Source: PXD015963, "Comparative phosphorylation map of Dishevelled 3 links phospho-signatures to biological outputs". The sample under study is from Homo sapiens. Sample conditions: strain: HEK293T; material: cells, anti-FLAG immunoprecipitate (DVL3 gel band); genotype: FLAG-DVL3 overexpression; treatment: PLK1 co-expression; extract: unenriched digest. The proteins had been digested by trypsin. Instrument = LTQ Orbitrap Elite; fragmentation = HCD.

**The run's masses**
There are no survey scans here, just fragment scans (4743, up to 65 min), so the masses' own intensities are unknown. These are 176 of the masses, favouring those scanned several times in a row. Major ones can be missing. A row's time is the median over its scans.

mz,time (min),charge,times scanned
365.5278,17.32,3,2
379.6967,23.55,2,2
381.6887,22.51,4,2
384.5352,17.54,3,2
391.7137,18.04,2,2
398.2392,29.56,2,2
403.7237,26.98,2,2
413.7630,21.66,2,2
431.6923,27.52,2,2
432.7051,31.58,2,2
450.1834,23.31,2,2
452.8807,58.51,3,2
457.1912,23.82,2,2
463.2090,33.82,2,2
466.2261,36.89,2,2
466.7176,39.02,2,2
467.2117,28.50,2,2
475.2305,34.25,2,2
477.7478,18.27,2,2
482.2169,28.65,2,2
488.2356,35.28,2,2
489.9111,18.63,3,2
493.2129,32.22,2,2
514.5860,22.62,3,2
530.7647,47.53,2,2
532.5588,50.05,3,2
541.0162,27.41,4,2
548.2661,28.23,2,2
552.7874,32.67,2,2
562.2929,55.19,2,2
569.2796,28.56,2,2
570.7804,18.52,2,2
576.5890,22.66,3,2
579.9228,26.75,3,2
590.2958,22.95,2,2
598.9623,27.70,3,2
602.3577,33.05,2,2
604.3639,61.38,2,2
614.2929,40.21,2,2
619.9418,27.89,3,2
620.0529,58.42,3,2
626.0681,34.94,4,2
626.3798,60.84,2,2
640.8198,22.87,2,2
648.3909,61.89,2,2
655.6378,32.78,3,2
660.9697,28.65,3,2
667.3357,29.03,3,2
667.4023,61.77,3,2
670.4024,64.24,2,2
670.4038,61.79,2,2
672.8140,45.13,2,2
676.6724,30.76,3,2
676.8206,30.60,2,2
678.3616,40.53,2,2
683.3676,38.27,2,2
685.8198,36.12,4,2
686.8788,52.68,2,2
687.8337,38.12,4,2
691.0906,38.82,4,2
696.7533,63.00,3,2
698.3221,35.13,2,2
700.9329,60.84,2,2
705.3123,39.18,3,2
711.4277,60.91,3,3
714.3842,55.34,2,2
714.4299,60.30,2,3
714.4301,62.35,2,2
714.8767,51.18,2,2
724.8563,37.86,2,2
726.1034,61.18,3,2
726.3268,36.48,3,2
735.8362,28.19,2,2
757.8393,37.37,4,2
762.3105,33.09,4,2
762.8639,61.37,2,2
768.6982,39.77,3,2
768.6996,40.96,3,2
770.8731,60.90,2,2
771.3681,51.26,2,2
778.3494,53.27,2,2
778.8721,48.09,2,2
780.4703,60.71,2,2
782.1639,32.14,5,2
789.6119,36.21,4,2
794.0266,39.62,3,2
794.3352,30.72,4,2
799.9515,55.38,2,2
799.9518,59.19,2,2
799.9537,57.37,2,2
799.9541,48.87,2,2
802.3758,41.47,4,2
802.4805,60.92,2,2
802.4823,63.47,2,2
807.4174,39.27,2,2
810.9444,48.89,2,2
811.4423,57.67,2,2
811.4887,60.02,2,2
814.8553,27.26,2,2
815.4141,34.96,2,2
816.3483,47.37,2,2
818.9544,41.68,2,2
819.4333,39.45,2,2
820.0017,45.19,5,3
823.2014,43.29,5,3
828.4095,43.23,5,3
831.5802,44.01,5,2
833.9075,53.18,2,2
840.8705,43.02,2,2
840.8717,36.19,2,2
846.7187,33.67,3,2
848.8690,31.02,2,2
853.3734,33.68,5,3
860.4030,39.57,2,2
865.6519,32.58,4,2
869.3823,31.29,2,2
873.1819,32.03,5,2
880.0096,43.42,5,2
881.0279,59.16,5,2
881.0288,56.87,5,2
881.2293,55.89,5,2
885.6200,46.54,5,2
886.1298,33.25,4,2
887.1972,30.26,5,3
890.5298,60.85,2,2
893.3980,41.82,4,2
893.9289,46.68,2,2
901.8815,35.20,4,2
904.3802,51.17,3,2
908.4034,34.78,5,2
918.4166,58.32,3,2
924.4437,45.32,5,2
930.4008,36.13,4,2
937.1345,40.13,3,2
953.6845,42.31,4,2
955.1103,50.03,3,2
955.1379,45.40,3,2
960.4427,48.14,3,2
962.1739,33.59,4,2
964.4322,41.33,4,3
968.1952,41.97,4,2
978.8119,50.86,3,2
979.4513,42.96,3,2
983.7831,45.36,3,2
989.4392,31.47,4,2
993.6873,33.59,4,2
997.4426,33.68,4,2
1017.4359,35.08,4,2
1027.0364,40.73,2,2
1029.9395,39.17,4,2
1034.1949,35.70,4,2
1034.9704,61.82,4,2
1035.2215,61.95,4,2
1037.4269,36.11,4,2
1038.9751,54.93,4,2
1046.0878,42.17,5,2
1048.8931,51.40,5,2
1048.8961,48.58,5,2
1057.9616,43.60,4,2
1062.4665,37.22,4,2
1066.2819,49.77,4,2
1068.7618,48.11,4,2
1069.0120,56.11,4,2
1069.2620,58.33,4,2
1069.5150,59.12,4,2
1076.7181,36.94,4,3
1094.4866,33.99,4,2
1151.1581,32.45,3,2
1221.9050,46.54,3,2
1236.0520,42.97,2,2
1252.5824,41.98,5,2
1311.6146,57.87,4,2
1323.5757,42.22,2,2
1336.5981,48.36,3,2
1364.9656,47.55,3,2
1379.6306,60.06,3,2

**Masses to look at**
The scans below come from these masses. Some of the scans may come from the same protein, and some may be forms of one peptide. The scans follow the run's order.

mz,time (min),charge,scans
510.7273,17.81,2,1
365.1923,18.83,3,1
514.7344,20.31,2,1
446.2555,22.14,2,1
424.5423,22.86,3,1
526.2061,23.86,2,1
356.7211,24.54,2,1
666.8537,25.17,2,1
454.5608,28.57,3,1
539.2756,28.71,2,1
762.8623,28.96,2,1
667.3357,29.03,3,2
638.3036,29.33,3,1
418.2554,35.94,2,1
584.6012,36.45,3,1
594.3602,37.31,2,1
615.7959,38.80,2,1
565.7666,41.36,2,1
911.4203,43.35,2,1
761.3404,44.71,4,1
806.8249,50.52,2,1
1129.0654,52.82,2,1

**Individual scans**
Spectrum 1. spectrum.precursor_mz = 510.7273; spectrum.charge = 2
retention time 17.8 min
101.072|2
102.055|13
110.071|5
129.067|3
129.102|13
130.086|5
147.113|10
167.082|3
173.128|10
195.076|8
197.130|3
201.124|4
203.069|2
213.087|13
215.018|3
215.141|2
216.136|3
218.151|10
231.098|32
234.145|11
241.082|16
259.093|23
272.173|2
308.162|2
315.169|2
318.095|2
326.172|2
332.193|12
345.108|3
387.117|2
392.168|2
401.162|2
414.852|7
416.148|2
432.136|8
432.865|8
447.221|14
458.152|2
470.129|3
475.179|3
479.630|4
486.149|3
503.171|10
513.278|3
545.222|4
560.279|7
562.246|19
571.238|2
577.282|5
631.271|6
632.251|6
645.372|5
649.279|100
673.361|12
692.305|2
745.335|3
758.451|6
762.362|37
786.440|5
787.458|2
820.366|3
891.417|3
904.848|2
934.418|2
Likeliest peptide: EEISDDNAK
How sure: confident
Fragment ions: 102.055 a1 | 129.102 y1-18 | 130.086 y1-17 | 147.113 y1 | 201.124 y2-17 | 203.069 internal-SD | 218.151 y2 | 231.098 a2 | 241.082 b2-18 | 259.093 b2 | 315.169 y3-17 | 318.095 internal-SDD | 332.193 y3 | 432.136 internal-SDDN | 447.221 y4 | 545.222 y5-17 | 562.246 y5 | 631.271 y6-18 | 632.251 y6-17 | 649.279 y6 | 745.335 y7-17 | 762.362 y7

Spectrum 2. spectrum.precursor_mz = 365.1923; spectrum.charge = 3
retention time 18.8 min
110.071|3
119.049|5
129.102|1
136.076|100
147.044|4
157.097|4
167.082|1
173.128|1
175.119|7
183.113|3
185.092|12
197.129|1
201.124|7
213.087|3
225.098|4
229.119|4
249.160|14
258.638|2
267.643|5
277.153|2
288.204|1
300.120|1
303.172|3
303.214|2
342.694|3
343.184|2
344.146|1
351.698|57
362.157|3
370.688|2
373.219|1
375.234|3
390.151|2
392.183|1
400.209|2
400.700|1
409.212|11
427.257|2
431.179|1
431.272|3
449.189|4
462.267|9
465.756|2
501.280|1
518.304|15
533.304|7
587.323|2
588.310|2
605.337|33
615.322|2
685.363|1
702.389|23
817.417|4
Likeliest peptide: YLDPSSQKR
How sure: confident
Fragment ions: 136.076 immonium Y | 157.097 internal-PS-28 | 167.082 internal-PS-18 | 175.119 y1 | 185.092 internal-PS | 201.124 internal-LD-28 | 213.087 internal-DP | 229.119 internal-LD | 249.160 a2 | 277.153 b2 | 300.120 internal-DPS | 303.172 y5^2 | 303.214 y2 | 342.694 y6-18^2 | 343.184 y6-17^2 | 351.698 y6^2 | 392.183 b3 | 400.209 y7-18^2 | 400.700 y7-17^2 | 409.212 y7^2 | 431.272 y3 | 465.756 y8^2 | 501.280 y4-17 | 518.304 y4 | 587.323 y5-18 | 588.310 y5-17 | 605.337 y5 | 685.363 y6-17 | 702.389 y6 | 817.417 y7

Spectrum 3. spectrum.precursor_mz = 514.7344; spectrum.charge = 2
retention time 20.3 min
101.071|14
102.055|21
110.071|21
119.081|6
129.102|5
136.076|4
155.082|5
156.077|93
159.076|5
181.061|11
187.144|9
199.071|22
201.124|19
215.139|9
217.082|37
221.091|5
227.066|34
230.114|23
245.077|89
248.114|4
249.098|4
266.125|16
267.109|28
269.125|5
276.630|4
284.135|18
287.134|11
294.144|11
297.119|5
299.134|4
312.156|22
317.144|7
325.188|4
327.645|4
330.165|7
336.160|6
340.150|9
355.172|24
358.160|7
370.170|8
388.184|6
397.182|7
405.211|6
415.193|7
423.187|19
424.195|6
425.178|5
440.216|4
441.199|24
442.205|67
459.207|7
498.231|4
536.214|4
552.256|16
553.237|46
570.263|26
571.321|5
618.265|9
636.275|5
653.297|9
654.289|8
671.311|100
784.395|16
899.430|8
Likeliest peptide: EDITQSAQH
How sure: confident
Fragment ions: 101.071 immonium Q | 102.055 a1 | 110.071 immonium H | 156.077 y1 | 159.076 internal-SA | 187.144 internal-IT-28 | 215.139 internal-IT | 217.082 a2 | 227.066 b2-18 | 230.114 internal-TQ | 245.077 b2 | 266.125 y2-18 | 267.109 y2-17 | 269.125 internal-QSA-18 | 276.630 y5-18^2 | 284.135 y2 | 287.134 internal-QSA | 299.134 internal-TQS-18 | 317.144 internal-TQS | 327.645 y6-17^2 | 330.165 a3 | 336.160 y6^2 | 340.150 b3-18 | 355.172 y3 | 358.160 b3 | 388.184 internal-TQSA | 415.193 internal-QSAQ | 424.195 y4-18 | 425.178 y4-17 | 441.199 b4-18 | 442.205 y4 | 459.207 b4 | 552.256 y5-18 | 553.237 y5-17 | 570.263 y5 | 653.297 y6-18 | 654.289 y6-17 | 671.311 y6 | 784.395 y7 | 899.430 y8

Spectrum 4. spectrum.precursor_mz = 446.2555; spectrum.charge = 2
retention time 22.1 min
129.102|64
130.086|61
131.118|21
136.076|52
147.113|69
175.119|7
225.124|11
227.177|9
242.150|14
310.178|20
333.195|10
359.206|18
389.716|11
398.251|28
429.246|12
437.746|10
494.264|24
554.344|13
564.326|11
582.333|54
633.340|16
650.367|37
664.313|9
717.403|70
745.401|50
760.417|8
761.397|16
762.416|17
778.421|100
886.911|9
Likeliest peptide: LQRPSYK
How sure: confident
Fragment ions: 129.102 y1-18 | 130.086 y1-17 | 136.076 immonium Y | 147.113 y1 | 225.124 b2-17 | 242.150 b2 | 310.178 y2 | 389.716 y6^2 | 398.251 b3 | 437.746 p-17^2 | 494.264 y4 | 554.344 a5 | 564.326 b5-18 | 582.333 b5 | 633.340 y5-17 | 650.367 y5 | 717.403 a6 | 745.401 b6 | 760.417 y6-18 | 761.397 y6-17 | 778.421 y6

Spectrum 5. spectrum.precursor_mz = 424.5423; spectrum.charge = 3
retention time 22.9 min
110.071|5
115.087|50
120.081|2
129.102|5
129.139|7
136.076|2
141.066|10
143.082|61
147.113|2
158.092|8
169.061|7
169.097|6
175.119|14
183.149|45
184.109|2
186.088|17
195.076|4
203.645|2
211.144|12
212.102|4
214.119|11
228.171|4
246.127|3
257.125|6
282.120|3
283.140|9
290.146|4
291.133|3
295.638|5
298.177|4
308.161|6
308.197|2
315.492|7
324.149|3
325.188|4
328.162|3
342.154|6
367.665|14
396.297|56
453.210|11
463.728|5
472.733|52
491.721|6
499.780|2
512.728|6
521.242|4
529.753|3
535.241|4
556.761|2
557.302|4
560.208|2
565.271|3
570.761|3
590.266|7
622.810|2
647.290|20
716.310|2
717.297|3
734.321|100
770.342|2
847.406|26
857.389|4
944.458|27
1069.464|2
Likeliest peptide: AAANPISGHYDR
How sure: confident
Fragment ions: 110.071 immonium H | 115.087 a2 | 136.076 immonium Y | 143.082 b2 | 158.092 y1-17 | 175.119 y1 | 183.149 internal-PI-28 | 184.109 internal-NP-28 | 186.088 internal-AN | 211.144 internal-PI | 212.102 internal-NP | 214.119 b3 | 257.125 internal-AAN | 282.120 internal-SGH | 283.140 internal-ANP | 290.146 y2 | 295.638 y4^2 | 298.177 internal-PIS | 324.149 y5^2 | 325.188 internal-NPI | 328.162 b4 | 367.665 y6^2 | 453.210 y3 | 463.728 y8-18^2 | 472.733 y8^2 | 521.242 y9-17^2 | 529.753 y9^2 | 556.761 y10-17^2 | 565.271 y10^2 | 590.266 y4 | 647.290 y5 | 716.310 y6-18 | 717.297 y6-17 | 734.321 y6 | 847.406 y7 | 944.458 y8

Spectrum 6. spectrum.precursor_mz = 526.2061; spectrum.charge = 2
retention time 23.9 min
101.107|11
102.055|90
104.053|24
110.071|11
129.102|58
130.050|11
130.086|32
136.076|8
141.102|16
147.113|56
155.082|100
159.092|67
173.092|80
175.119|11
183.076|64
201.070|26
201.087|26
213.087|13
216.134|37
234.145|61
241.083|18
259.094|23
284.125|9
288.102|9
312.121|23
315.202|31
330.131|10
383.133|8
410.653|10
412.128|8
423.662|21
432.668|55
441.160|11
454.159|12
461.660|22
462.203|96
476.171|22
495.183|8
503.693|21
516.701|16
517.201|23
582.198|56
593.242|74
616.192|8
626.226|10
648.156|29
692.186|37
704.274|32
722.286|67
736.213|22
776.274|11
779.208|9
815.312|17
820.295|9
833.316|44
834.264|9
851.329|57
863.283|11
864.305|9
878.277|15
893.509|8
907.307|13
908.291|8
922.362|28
Likeliest peptide: EAEEMC[+125.0477]SK
How sure: probable
Fragment ions: 101.107 immonium K | 102.055 a1 | 104.053 immonium M | 129.102 y1-18 | 130.086 y1-17 | 147.113 y1 | 173.092 a2 | 183.076 b2-18 | 201.087 b2 | 216.134 y2-18 | 234.145 y2 | 241.083 internal-EE-18 | 259.094 internal-EE | 312.121 b3-18 | 330.131 b3 | 441.160 b4-18 | 462.203 y3 | 517.201 p-18^2 | 593.242 y4 | 704.274 y5-18 | 722.286 y5 | 833.316 y6-18 | 851.329 y6 | 922.362 y7

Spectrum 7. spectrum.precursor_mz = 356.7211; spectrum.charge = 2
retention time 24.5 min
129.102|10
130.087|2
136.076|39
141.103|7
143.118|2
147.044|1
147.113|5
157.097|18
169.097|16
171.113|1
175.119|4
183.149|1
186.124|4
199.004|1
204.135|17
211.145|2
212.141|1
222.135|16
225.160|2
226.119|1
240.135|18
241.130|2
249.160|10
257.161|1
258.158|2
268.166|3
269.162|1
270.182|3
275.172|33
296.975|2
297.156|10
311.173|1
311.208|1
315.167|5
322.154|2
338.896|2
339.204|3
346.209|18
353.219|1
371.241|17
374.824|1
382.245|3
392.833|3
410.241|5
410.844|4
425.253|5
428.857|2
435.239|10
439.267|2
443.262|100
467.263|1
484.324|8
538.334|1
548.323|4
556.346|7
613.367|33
Likeliest peptide: VGLPAAGK
How sure: confident
Fragment ions: 129.102 a2 | 130.087 y1-17 | 141.103 internal-PA-28 | 143.118 internal-GL-28 | 147.113 y1 | 157.097 b2 | 169.097 internal-PA | 171.113 internal-GL | 183.149 internal-LP-28 | 186.124 y2-18 | 204.135 y2 | 211.145 internal-LP | 222.135 y5^2 | 240.135 internal-PAA | 257.161 y3-18 | 268.166 internal-GLP | 270.182 b3 | 275.172 y3 | 297.156 internal-PAAG | 339.204 internal-GLPA | 346.209 y4 | 353.219 internal-LPAA | 443.262 y5 | 548.323 b7-18 | 556.346 y6 | 613.367 y7

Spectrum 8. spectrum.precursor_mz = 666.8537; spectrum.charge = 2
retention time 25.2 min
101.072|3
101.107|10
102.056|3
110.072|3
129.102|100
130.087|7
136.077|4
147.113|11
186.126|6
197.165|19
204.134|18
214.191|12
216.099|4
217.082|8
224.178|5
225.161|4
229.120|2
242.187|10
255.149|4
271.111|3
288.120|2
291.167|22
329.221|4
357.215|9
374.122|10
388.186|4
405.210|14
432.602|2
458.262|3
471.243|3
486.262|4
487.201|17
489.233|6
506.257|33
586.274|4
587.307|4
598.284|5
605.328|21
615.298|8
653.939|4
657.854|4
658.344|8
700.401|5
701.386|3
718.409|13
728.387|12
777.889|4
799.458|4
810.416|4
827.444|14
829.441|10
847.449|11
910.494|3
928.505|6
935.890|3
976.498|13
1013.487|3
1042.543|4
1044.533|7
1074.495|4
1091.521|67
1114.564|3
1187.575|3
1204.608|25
Likeliest peptide: KIDEELVTNSGK
How sure: confident
Fragment ions: 101.107 a1 | 102.056 immonium E | 129.102 y1-18 | 130.087 y1-17 | 147.113 y1 | 186.126 y2-18 | 204.134 y2 | 214.191 a2 | 216.099 internal-TN | 224.178 b2-18 | 225.161 b2-17 | 229.120 internal-ID | 242.187 b2 | 291.167 y3 | 329.221 a3 | 357.215 b3 | 374.122 internal-DEE | 388.186 y4-17 | 405.210 y4 | 458.262 a4 | 471.243 internal-EELV | 486.262 b4 | 487.201 internal-IDEE | 489.233 y5-17 | 506.257 y5 | 587.307 y6-18 | 605.328 y6 | 615.298 b5 | 657.854 p-18^2 | 658.344 p-17^2 | 700.401 y7-18 | 701.386 y7-17 | 718.409 y7 | 728.387 b6 | 799.458 a7 | 810.416 b7-17 | 827.444 b7 | 829.441 y8-18 | 847.449 y8 | 910.494 b8-18 | 928.505 b8 | 976.498 y9 | 1042.543 b9 | 1074.495 y10-17 | 1091.521 y10 | 1187.575 y11-17 | 1204.608 y11

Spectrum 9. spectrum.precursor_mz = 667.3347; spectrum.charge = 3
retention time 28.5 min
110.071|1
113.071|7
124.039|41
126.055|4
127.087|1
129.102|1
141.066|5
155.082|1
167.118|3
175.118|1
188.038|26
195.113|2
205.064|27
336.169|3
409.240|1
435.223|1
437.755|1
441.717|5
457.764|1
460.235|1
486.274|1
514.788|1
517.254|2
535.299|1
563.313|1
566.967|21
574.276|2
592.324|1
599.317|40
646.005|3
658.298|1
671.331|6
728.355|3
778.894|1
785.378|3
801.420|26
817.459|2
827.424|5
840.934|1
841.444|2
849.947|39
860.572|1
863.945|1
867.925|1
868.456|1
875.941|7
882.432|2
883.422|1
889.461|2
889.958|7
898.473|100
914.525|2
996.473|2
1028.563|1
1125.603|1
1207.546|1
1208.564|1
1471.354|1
Likeliest peptide: GM(ox)PPPLR(me2)GGPGGPGGPGGPMGR
How sure: probable
Fragment ions: 127.087 internal-GP-28 | 141.066 b2-64 | 155.082 internal-GP | 167.118 internal-PP-28 | 175.118 y1 | 195.113 internal-PP | 205.064 b2 | 336.169 y7^2 | 441.717 y10^2 | 460.235 y4 | 517.254 y5 | 566.967 y19^3 | 574.276 y6 | 599.317 b13-18^2 | 646.005 p-64^3 | 671.331 y7 | 728.355 y8 | 785.378 y9 | 801.420 y18^2 | 841.444 y19-17^2 | 849.947 y19^2 | 875.941 b20-18^2 | 882.432 y10 | 889.461 b9-18 | 889.958 y20-17^2 | 898.473 y20^2 | 996.473 y12

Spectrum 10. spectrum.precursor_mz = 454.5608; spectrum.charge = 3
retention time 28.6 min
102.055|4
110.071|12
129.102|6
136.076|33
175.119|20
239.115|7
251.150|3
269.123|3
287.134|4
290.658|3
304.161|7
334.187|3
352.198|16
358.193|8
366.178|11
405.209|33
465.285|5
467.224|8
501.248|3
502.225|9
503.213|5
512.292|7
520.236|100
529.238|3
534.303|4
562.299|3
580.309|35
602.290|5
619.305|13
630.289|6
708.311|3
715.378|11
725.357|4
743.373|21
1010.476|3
Likeliest peptide: LTHLDYVDTER
How sure: confident
Fragment ions: 102.055 immonium E | 110.071 immonium H | 136.076 immonium Y | 175.119 y1 | 239.115 internal-TH | 251.150 internal-HL | 287.134 y2-17 | 290.658 b5^2 | 304.161 y2 | 334.187 b3-18 | 352.198 b3 | 366.178 internal-HLD | 405.209 y3 | 465.285 b4 | 467.224 internal-THLD | 502.225 y4-18 | 503.213 y4-17 | 520.236 y4 | 529.238 internal-HLDY | 562.299 b5-18 | 580.309 b5 | 619.305 y5 | 715.378 a6 | 725.357 b6-18 | 743.373 b6 | 1010.476 y8

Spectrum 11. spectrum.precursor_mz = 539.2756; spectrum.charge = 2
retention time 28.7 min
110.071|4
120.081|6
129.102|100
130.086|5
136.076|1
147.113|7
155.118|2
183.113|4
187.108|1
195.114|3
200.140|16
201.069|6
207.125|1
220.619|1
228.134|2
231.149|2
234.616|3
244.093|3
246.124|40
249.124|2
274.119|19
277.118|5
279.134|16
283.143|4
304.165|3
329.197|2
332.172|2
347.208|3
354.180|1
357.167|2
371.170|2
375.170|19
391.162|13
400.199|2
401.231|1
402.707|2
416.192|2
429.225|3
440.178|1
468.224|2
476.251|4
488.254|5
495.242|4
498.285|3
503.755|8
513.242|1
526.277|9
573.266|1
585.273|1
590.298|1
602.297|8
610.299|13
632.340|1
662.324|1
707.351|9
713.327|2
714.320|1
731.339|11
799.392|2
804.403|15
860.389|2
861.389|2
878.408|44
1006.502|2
Likeliest peptide: AKFENLC[+125.0477]K
How sure: probable
Fragment ions: 120.081 immonium F | 129.102 y1-18 | 130.086 y1-17 | 147.113 y1 | 183.113 b2-17 | 200.140 b2 | 329.197 b3-18 | 347.208 b3 | 357.167 y5-18^2 | 375.170 y2 | 391.162 internal-FEN | 476.251 b4 | 488.254 y3 | 495.242 y7-17^2 | 503.755 y7^2 | 573.266 b5-17 | 585.273 y4-17 | 590.298 b5 | 602.297 y4 | 713.327 y5-18 | 714.320 y5-17 | 731.339 y5 | 860.389 y6-18 | 861.389 y6-17 | 878.408 y6 | 1006.502 y7

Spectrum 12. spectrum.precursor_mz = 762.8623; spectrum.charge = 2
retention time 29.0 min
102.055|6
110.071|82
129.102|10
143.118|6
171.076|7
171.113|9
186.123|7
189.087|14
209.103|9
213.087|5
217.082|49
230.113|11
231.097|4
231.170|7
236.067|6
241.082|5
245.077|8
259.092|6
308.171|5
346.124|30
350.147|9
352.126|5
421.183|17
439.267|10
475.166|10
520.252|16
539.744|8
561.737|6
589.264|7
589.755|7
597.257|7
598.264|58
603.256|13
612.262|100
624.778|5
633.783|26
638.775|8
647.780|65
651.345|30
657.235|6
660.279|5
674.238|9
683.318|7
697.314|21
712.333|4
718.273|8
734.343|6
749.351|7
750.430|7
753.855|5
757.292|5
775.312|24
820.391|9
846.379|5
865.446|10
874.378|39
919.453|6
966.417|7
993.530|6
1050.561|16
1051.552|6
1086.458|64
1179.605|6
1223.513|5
Likeliest peptide: TDEEGKDVPDHAVL
How sure: confident
Fragment ions: 102.055 immonium E | 110.071 immonium H | 143.118 internal-AV-28 | 171.113 internal-AV | 186.123 internal-GK | 189.087 a2 | 209.103 internal-HA | 213.087 internal-PD | 217.082 b2 | 231.097 internal-EE-28 | 231.170 y2 | 241.082 internal-EE-18 | 245.077 internal-DE | 259.092 internal-EE | 308.171 internal-HAV | 346.124 b3 | 350.147 internal-PDH | 421.183 internal-PDHA | 439.267 y4 | 475.166 b4 | 520.252 internal-PDHAV | 603.256 b11-18^2 | 612.262 b11^2 | 638.775 b12-18^2 | 647.780 b12^2 | 651.345 y6 | 660.279 b6 | 697.314 b13^2 | 712.333 y13^2 | 753.855 p-18^2 | 757.292 b7-18 | 775.312 b7 | 846.379 a8 | 865.446 y8 | 874.378 b8 | 993.530 y9 | 1050.561 y10 | 1086.458 b10 | 1179.605 y11 | 1223.513 b11

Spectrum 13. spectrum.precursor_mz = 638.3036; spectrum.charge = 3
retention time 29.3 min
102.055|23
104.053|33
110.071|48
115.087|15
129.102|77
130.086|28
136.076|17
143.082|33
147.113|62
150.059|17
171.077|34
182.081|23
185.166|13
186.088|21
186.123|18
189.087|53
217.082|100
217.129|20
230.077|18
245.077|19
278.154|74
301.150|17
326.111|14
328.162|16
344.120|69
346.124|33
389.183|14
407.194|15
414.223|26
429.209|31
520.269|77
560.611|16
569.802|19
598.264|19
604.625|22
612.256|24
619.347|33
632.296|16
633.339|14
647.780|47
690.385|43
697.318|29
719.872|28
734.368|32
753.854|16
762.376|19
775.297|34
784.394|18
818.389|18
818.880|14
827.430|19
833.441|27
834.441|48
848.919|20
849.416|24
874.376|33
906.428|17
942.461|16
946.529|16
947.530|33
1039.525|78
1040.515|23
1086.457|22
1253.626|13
Against scan 12, this peptide measures about 388.18 Da heavier. Recurring here: scan 12's b2, b3, b7, b8, b10, b11^2, b12^2 and b13^2. Shifted by that mass, divided by the ion's charge: that scan's y2 to 619.347 (y5 here), y4 to 827.430 (y7 here), y6 to 1039.525 (y9 here), y8 to 1253.626 (y11 here), y13^2 to 906.428 (y16^2 here).
Likeliest peptide: TDEEGKDVPDHAVLEMK
How sure: confident
Fragment ions: 102.055 immonium E | 104.053 immonium M | 110.071 immonium H | 129.102 y1-18 | 130.086 y1-17 | 147.113 y1 | 186.123 internal-GK | 189.087 a2 | 217.082 b2 | 245.077 internal-DE | 278.154 y2 | 301.150 internal-GKD | 346.124 b3 | 389.183 y3-18 | 407.194 y3 | 414.223 y7^2 | 520.269 y9^2 | 569.802 y10^2 | 604.625 y16^3 | 612.256 b11^2 | 619.347 y5 | 632.296 p-18^3 | 633.339 internal-PDHAVL | 647.780 b12^2 | 690.385 y6 | 697.318 b13^2 | 719.872 y13^2 | 753.854 b14^2 | 775.297 b7 | 784.394 y14^2 | 818.389 b15^2 | 827.430 y7 | 848.919 y15^2 | 849.416 y15^2 M+1 | 874.376 b8 | 906.428 y16^2 | 942.461 y8 | 1039.525 y9 | 1086.457 b10 | 1253.626 y11

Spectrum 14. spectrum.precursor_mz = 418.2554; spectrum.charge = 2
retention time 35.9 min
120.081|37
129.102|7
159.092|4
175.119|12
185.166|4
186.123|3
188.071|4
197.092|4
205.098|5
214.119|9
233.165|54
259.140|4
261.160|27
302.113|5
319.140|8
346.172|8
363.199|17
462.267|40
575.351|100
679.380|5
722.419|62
Likeliest peptide: IFLVSTR
How sure: confident
Fragment ions: 120.081 immonium F | 175.119 y1 | 233.165 a2 | 259.140 y2-17 | 261.160 b2 | 346.172 y3-17 | 363.199 y3 | 462.267 y4 | 575.351 y5 | 722.419 y6

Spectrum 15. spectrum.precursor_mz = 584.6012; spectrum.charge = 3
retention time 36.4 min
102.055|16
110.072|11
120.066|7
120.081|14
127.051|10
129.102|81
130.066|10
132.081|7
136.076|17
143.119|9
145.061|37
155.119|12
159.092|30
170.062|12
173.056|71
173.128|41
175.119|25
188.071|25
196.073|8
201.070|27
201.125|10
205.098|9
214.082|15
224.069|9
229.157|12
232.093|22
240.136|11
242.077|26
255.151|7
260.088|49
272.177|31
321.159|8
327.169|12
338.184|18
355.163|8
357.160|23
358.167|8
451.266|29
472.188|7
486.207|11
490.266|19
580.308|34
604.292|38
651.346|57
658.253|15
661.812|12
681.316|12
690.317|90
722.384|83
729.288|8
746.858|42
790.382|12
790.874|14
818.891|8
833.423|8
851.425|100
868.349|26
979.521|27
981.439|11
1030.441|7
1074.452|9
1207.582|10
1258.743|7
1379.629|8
Likeliest peptide: DGSLGDC[+125.0477]KEAAEIYR
How sure: probable
Fragment ions: 102.055 immonium E | 136.076 immonium Y | 145.061 a2 | 173.056 b2 | 173.128 internal-SL-28 | 175.119 y1 | 201.125 internal-SL | 232.093 a3 | 242.077 b3-18 | 260.088 b3 | 321.159 y2-17 | 338.184 y2 | 355.163 b4-18 | 357.160 internal-C[+125.0477]K | 451.266 y3 | 472.188 internal-DC[+125.0477]K | 490.266 y8^2 | 580.308 y4 | 604.292 y9^2 | 651.346 y5 | 661.812 y10^2 | 681.316 y11-18^2 | 690.317 y11^2 | 722.384 y6 | 746.858 y12^2 | 790.382 y13^2 | 818.891 y14^2 | 833.423 y7-18 | 851.425 y7 | 979.521 y8 | 1207.582 y9 | 1379.629 y11

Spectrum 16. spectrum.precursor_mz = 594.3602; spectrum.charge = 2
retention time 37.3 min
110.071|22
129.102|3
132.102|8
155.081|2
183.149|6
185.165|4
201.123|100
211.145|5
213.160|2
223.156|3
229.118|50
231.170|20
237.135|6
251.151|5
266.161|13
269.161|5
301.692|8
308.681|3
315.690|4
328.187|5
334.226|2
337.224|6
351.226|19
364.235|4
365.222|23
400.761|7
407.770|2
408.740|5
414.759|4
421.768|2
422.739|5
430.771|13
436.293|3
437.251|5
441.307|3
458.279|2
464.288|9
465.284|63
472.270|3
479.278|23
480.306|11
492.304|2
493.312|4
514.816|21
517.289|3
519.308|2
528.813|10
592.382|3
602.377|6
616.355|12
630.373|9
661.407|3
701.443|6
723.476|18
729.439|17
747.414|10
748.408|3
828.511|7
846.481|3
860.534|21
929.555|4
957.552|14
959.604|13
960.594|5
Likeliest peptide: DIVHKPGPIVL
How sure: confident
Fragment ions: 110.071 immonium H | 132.102 y1 | 155.081 internal-PG | 183.149 internal-PI-28 | 201.123 a2 | 211.145 internal-PI | 213.160 y2-18 | 229.118 b2 | 231.170 y2 | 237.135 internal-VH | 266.161 internal-HK | 328.187 b3 | 422.739 b8^2 | 430.771 y8^2 | 441.307 y4 | 464.288 internal-PGPIV | 479.278 b9^2 | 480.306 y9^2 | 528.813 b10^2 | 723.476 y7 | 747.414 b7 | 860.534 y8 | 929.555 a9 | 957.552 b9 | 959.604 y9

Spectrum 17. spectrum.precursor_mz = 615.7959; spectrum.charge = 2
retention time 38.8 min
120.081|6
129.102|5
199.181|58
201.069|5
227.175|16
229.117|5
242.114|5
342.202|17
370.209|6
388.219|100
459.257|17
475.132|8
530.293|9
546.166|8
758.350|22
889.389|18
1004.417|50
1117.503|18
Likeliest peptide: ILDMC[+125.0477]AAPGSK
How sure: probable
Fragment ions: 129.102 y1-18 | 199.181 a2 | 227.175 b2 | 229.117 internal-LD | 242.114 internal-PGS | 342.202 b3 | 370.209 y4-18 | 388.219 y4 | 459.257 y5 | 475.132 internal-DMC[+125.0477] | 530.293 y6 | 546.166 internal-DMC[+125.0477]A | 758.350 y7 | 889.389 y8 | 1004.417 y9 | 1117.503 y10

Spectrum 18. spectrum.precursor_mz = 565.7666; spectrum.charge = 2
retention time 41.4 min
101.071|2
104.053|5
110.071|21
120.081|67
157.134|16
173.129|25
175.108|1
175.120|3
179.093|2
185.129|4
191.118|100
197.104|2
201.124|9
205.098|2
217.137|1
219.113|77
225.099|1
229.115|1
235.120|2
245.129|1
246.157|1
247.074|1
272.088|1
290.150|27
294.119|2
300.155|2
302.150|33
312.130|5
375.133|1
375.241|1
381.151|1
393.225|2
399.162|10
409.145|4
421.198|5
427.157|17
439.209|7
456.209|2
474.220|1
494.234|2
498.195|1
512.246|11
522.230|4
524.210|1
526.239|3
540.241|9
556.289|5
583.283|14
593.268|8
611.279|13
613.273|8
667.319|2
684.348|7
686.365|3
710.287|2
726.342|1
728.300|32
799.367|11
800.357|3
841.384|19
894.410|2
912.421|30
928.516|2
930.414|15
Likeliest peptide: AFAIDSSHPW
How sure: confident
Fragment ions: 110.071 immonium H | 120.081 immonium F | 157.134 internal-AI-28 | 185.129 internal-AI | 191.118 a2 | 197.104 internal-SH-28 | 205.098 y1 | 219.113 b2 | 225.099 internal-SH | 235.120 internal-HP | 290.150 b3 | 294.119 internal-SSH-18 | 300.155 internal-AID | 302.150 y2 | 312.130 internal-SSH | 421.198 y7^2 | 427.157 internal-DSSH | 439.209 y3 | 526.239 y4 | 613.273 y5 | 710.287 y6-18 | 728.300 y6 | 841.384 y7 | 894.410 y8-18 | 912.421 y8

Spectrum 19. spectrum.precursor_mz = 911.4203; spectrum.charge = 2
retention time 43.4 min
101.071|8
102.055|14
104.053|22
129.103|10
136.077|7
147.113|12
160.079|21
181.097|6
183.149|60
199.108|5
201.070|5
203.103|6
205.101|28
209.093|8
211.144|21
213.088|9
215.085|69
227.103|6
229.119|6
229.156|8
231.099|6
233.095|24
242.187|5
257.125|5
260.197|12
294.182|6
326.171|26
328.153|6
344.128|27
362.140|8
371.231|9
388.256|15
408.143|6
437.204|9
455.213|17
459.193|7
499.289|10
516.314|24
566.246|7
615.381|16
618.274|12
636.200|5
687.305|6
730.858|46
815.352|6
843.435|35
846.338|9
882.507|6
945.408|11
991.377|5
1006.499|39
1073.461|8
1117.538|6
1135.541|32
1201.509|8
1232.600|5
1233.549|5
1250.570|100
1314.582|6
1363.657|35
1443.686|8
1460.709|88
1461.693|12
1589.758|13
Likeliest peptide: MTEPIDEYC[+125.0477]VQQLK
How sure: probable
Fragment ions: 101.071 immonium Q | 102.055 immonium E | 104.053 immonium M | 129.103 y1-18 | 136.077 immonium Y | 147.113 y1 | 183.149 internal-PI-28 | 199.108 internal-EP-28 | 203.103 internal-TE-28 | 205.101 a2 | 209.093 internal-EP-18 | 211.144 internal-PI | 213.088 internal-TE-18 | 215.085 b2-18 | 227.103 internal-EP | 229.119 internal-ID | 231.099 internal-TE | 233.095 b2 | 242.187 y2-18 | 257.125 internal-QQ | 260.197 y2 | 326.171 internal-PID | 328.153 internal-TEP | 344.128 b3-18 | 362.140 b3 | 371.231 y3-17 | 388.256 y3 | 408.143 internal-DEY | 455.213 internal-EPID | 459.193 b4 | 499.289 y4-17 | 516.314 y4 | 615.381 y5 | 618.274 internal-PIDEY | 636.200 internal-DEYC[+125.0477] | 687.305 b6 | 730.858 y11^2 | 843.435 y6 | 846.338 internal-PIDEYC[+125.0477] | 1006.499 y7 | 1117.538 y8-18 | 1135.541 y8 | 1233.549 y9-17 | 1250.570 y9 | 1363.657 y10 | 1443.686 y11-17 | 1460.709 y11 | 1589.758 y12

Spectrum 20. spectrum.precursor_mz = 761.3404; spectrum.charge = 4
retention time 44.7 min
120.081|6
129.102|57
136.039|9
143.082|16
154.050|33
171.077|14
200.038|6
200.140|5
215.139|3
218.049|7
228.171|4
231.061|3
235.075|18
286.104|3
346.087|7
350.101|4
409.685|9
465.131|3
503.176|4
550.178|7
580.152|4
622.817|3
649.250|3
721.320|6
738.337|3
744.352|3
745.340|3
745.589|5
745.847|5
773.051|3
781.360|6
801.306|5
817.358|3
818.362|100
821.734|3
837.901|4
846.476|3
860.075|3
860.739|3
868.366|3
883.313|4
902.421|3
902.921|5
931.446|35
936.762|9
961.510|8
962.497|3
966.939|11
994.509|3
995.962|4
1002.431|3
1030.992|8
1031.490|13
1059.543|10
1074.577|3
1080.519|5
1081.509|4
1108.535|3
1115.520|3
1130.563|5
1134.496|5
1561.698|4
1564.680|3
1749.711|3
Likeliest peptide: SM[+15.9949]DDDFGVVKEEISDDNAKLPC[+125.0477]FNGR
How sure: probable
Fragment ions: 120.081 immonium F | 171.077 b2-64 | 200.140 internal-AK | 228.171 internal-VK | 231.061 internal-DD | 235.075 b2 | 286.104 b3-64 | 346.087 internal-DDD | 350.101 b3 | 409.685 y6^2 | 465.131 b4 | 580.152 b5 | 622.817 y10^2 | 721.320 y5 | 745.340 p-64^4 | 745.589 p-64^4 M+1 | 781.360 y13^2 | 818.362 y6 | 821.734 y21^3 | 837.901 y14^2 | 860.075 y22^3 | 883.313 b8 | 902.421 y15^2 | 902.921 y15^2 M+1 | 931.446 y7 | 936.762 y24^3 | 966.939 y16^2 | 1030.992 y17^2 | 1031.490 y17^2 M+1 | 1059.543 y8 | 1080.519 y18^2 | 1130.563 y9 | 1561.698 y13

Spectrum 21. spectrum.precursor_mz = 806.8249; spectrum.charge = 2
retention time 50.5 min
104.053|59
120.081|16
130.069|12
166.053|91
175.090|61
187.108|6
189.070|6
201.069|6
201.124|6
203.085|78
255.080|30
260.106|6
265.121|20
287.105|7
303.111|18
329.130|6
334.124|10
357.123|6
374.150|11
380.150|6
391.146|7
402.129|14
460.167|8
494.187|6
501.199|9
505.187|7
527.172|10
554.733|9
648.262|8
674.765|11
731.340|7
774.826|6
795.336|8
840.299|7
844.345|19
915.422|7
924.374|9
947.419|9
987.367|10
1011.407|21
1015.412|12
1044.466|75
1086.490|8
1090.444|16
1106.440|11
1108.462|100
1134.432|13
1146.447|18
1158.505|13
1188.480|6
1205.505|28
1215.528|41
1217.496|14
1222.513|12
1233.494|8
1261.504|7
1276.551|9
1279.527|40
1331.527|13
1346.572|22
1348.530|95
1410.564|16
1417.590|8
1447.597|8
Likeliest peptide: MAMGNPSEFFVDVM(ox) plus a sodium ion in place of a proton (+21.982 Da), site not determined
How sure: probable
Fragment ions: 104.053 immonium M | 120.081 immonium F | 166.053 y1 | 175.090 a2 | 189.070 internal-MG | 201.124 y2-64 | 203.085 b2 | 260.106 internal-AMG | 265.121 y2 | 303.111 internal-MGN | 334.124 b3 | 374.150 internal-AMGN | 380.150 y3 | 391.146 b4 | 505.187 b5 | 774.826 p-64^2 | 840.299 b8 | 924.374 y7 | 987.367 b9 | 1011.407 y8 | 1044.466 y9-64 | 1090.444 y9-18 | 1106.440 a10 | 1108.462 y9 | 1134.432 b10 | 1158.505 y10-64 | 1205.505 a11 | 1215.528 y11-64 | 1222.513 y10 | 1233.494 b11 | 1261.504 y11-18 | 1279.527 y11 | 1346.572 y12-64 | 1348.530 b12 | 1410.564 y12 | 1447.597 b13

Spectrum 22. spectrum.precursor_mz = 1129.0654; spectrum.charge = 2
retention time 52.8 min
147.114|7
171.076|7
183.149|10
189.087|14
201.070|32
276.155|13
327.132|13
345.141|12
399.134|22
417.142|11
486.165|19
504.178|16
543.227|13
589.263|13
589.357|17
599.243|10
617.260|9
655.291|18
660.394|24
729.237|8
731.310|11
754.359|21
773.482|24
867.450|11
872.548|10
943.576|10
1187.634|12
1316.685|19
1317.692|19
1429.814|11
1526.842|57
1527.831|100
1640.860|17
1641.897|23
Likeliest peptide: STC[+125.0477]SLNPIEDEAVIASLLEK
How sure: probable
Fragment ions: 147.114 y1 | 171.076 b2-18 | 189.087 b2 | 276.155 y2 | 399.134 b3-18 | 417.142 b3 | 486.165 b4-18 | 504.178 b4 | 543.227 internal-C[+125.0477]SLN | 589.263 a5 | 589.357 y5 | 599.243 b5-18 | 617.260 b5 | 655.291 internal-PIEDEA | 660.394 y6 | 731.310 b6 | 773.482 y7 | 872.548 y8 | 943.576 y9 | 1187.634 y11 | 1316.685 y12 | 1317.692 y12 M+1 | 1526.842 y14 | 1640.860 y15

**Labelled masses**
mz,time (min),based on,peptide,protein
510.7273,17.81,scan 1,EEISDDNAK,DVL3
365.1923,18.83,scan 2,YLDPSSQKR,NAA15
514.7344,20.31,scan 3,EDITQSAQH,ILF3
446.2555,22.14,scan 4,LQRPSYK,DVL3
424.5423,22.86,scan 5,AAANPISGHYDR,MCM6
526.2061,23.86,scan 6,EAEEMC[+125.0477]SK,NAA15 (or a close relative)
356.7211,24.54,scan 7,VGLPAAGK,HNRNPUL1
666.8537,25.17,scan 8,KIDEELVTNSGK,HELLS
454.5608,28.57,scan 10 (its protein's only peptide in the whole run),LTHLDYVDTER,XPO1 (rests on one peptide)
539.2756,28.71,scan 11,AKFENLC[+125.0477]K,HSP90AB1 (or a close relative)
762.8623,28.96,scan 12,TDEEGKDVPDHAVL,HNRNPUL1
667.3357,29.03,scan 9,GM(ox)PPPLR(me2)GGPGGPGGPGGPMGR,EWSR1
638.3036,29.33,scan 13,TDEEGKDVPDHAVLEMK,HNRNPUL1
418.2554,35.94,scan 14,IFLVSTR,HELLS
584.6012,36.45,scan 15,DGSLGDC[+125.0477]KEAAEIYR,NAA15
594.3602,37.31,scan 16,DIVHKPGPIVL,DVL2
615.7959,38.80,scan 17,ILDMC[+125.0477]AAPGSK,NSUN2
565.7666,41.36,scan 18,AFAIDSSHPW,NAA15
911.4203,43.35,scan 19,MTEPIDEYC[+125.0477]VQQLK,HSP90AB1 (or a close relative)
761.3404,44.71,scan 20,SM[+15.9949]DDDFGVVKEEISDDNAKLPC[+125.0477]FNGR,DVL3
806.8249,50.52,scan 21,"MAMGNPSEFFVDVM(ox), carrying a sodium ion in place of a proton (+21.982 Da) at an undetermined site",DVL3 (or a close relative)
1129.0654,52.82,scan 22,STC[+125.0477]SLNPIEDEAVIASLLEK,NSUN2

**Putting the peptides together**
- Scans 1, 4, 20 and 21: 4 peptides of Segment polarity protein dishevelled homolog DVL-3 (DVL3, Q92997). These scans cover residues 37-43, 48-73 and 703-716 of its 716 residues. 1 of the peptides could also come from a close relative.
- Scans 2, 6, 15 and 18: 4 peptides of N-alpha-acetyltransferase 15, NatA auxiliary subunit (NAA15, Q9BXJ9). These scans cover residues 460-467, 698-707, 774-782 and 811-825 of its 866 residues. 1 of the peptides could also come from a close relative.
- Scans 7, 12 and 13: 3 peptides of Heterogeneous nuclear ribonucleoprotein U-like protein 1 (HNRNPUL1, Q9BUJ2). These scans cover residues 427-434 and 546-562 of its 856 residues.
- Scans 8 and 14: 2 peptides of Lymphoid-specific helicase (HELLS, Q9NRZ9). These scans cover residues 589-600 and 669-675 of its 838 residues.
- Scans 11 and 19: 2 peptides of Heat shock protein HSP 90-beta (HSP90AB1, P08238). These scans cover residues 513-526 and 558-565 of its 724 residues. Each could also come from a close relative.
- Scans 17 and 22: 2 peptides of RNA cytosine C(5)-methyltransferase NSUN2 (NSUN2, Q08J23). These scans cover residues 180-190 and 319-338 of its 767 residues.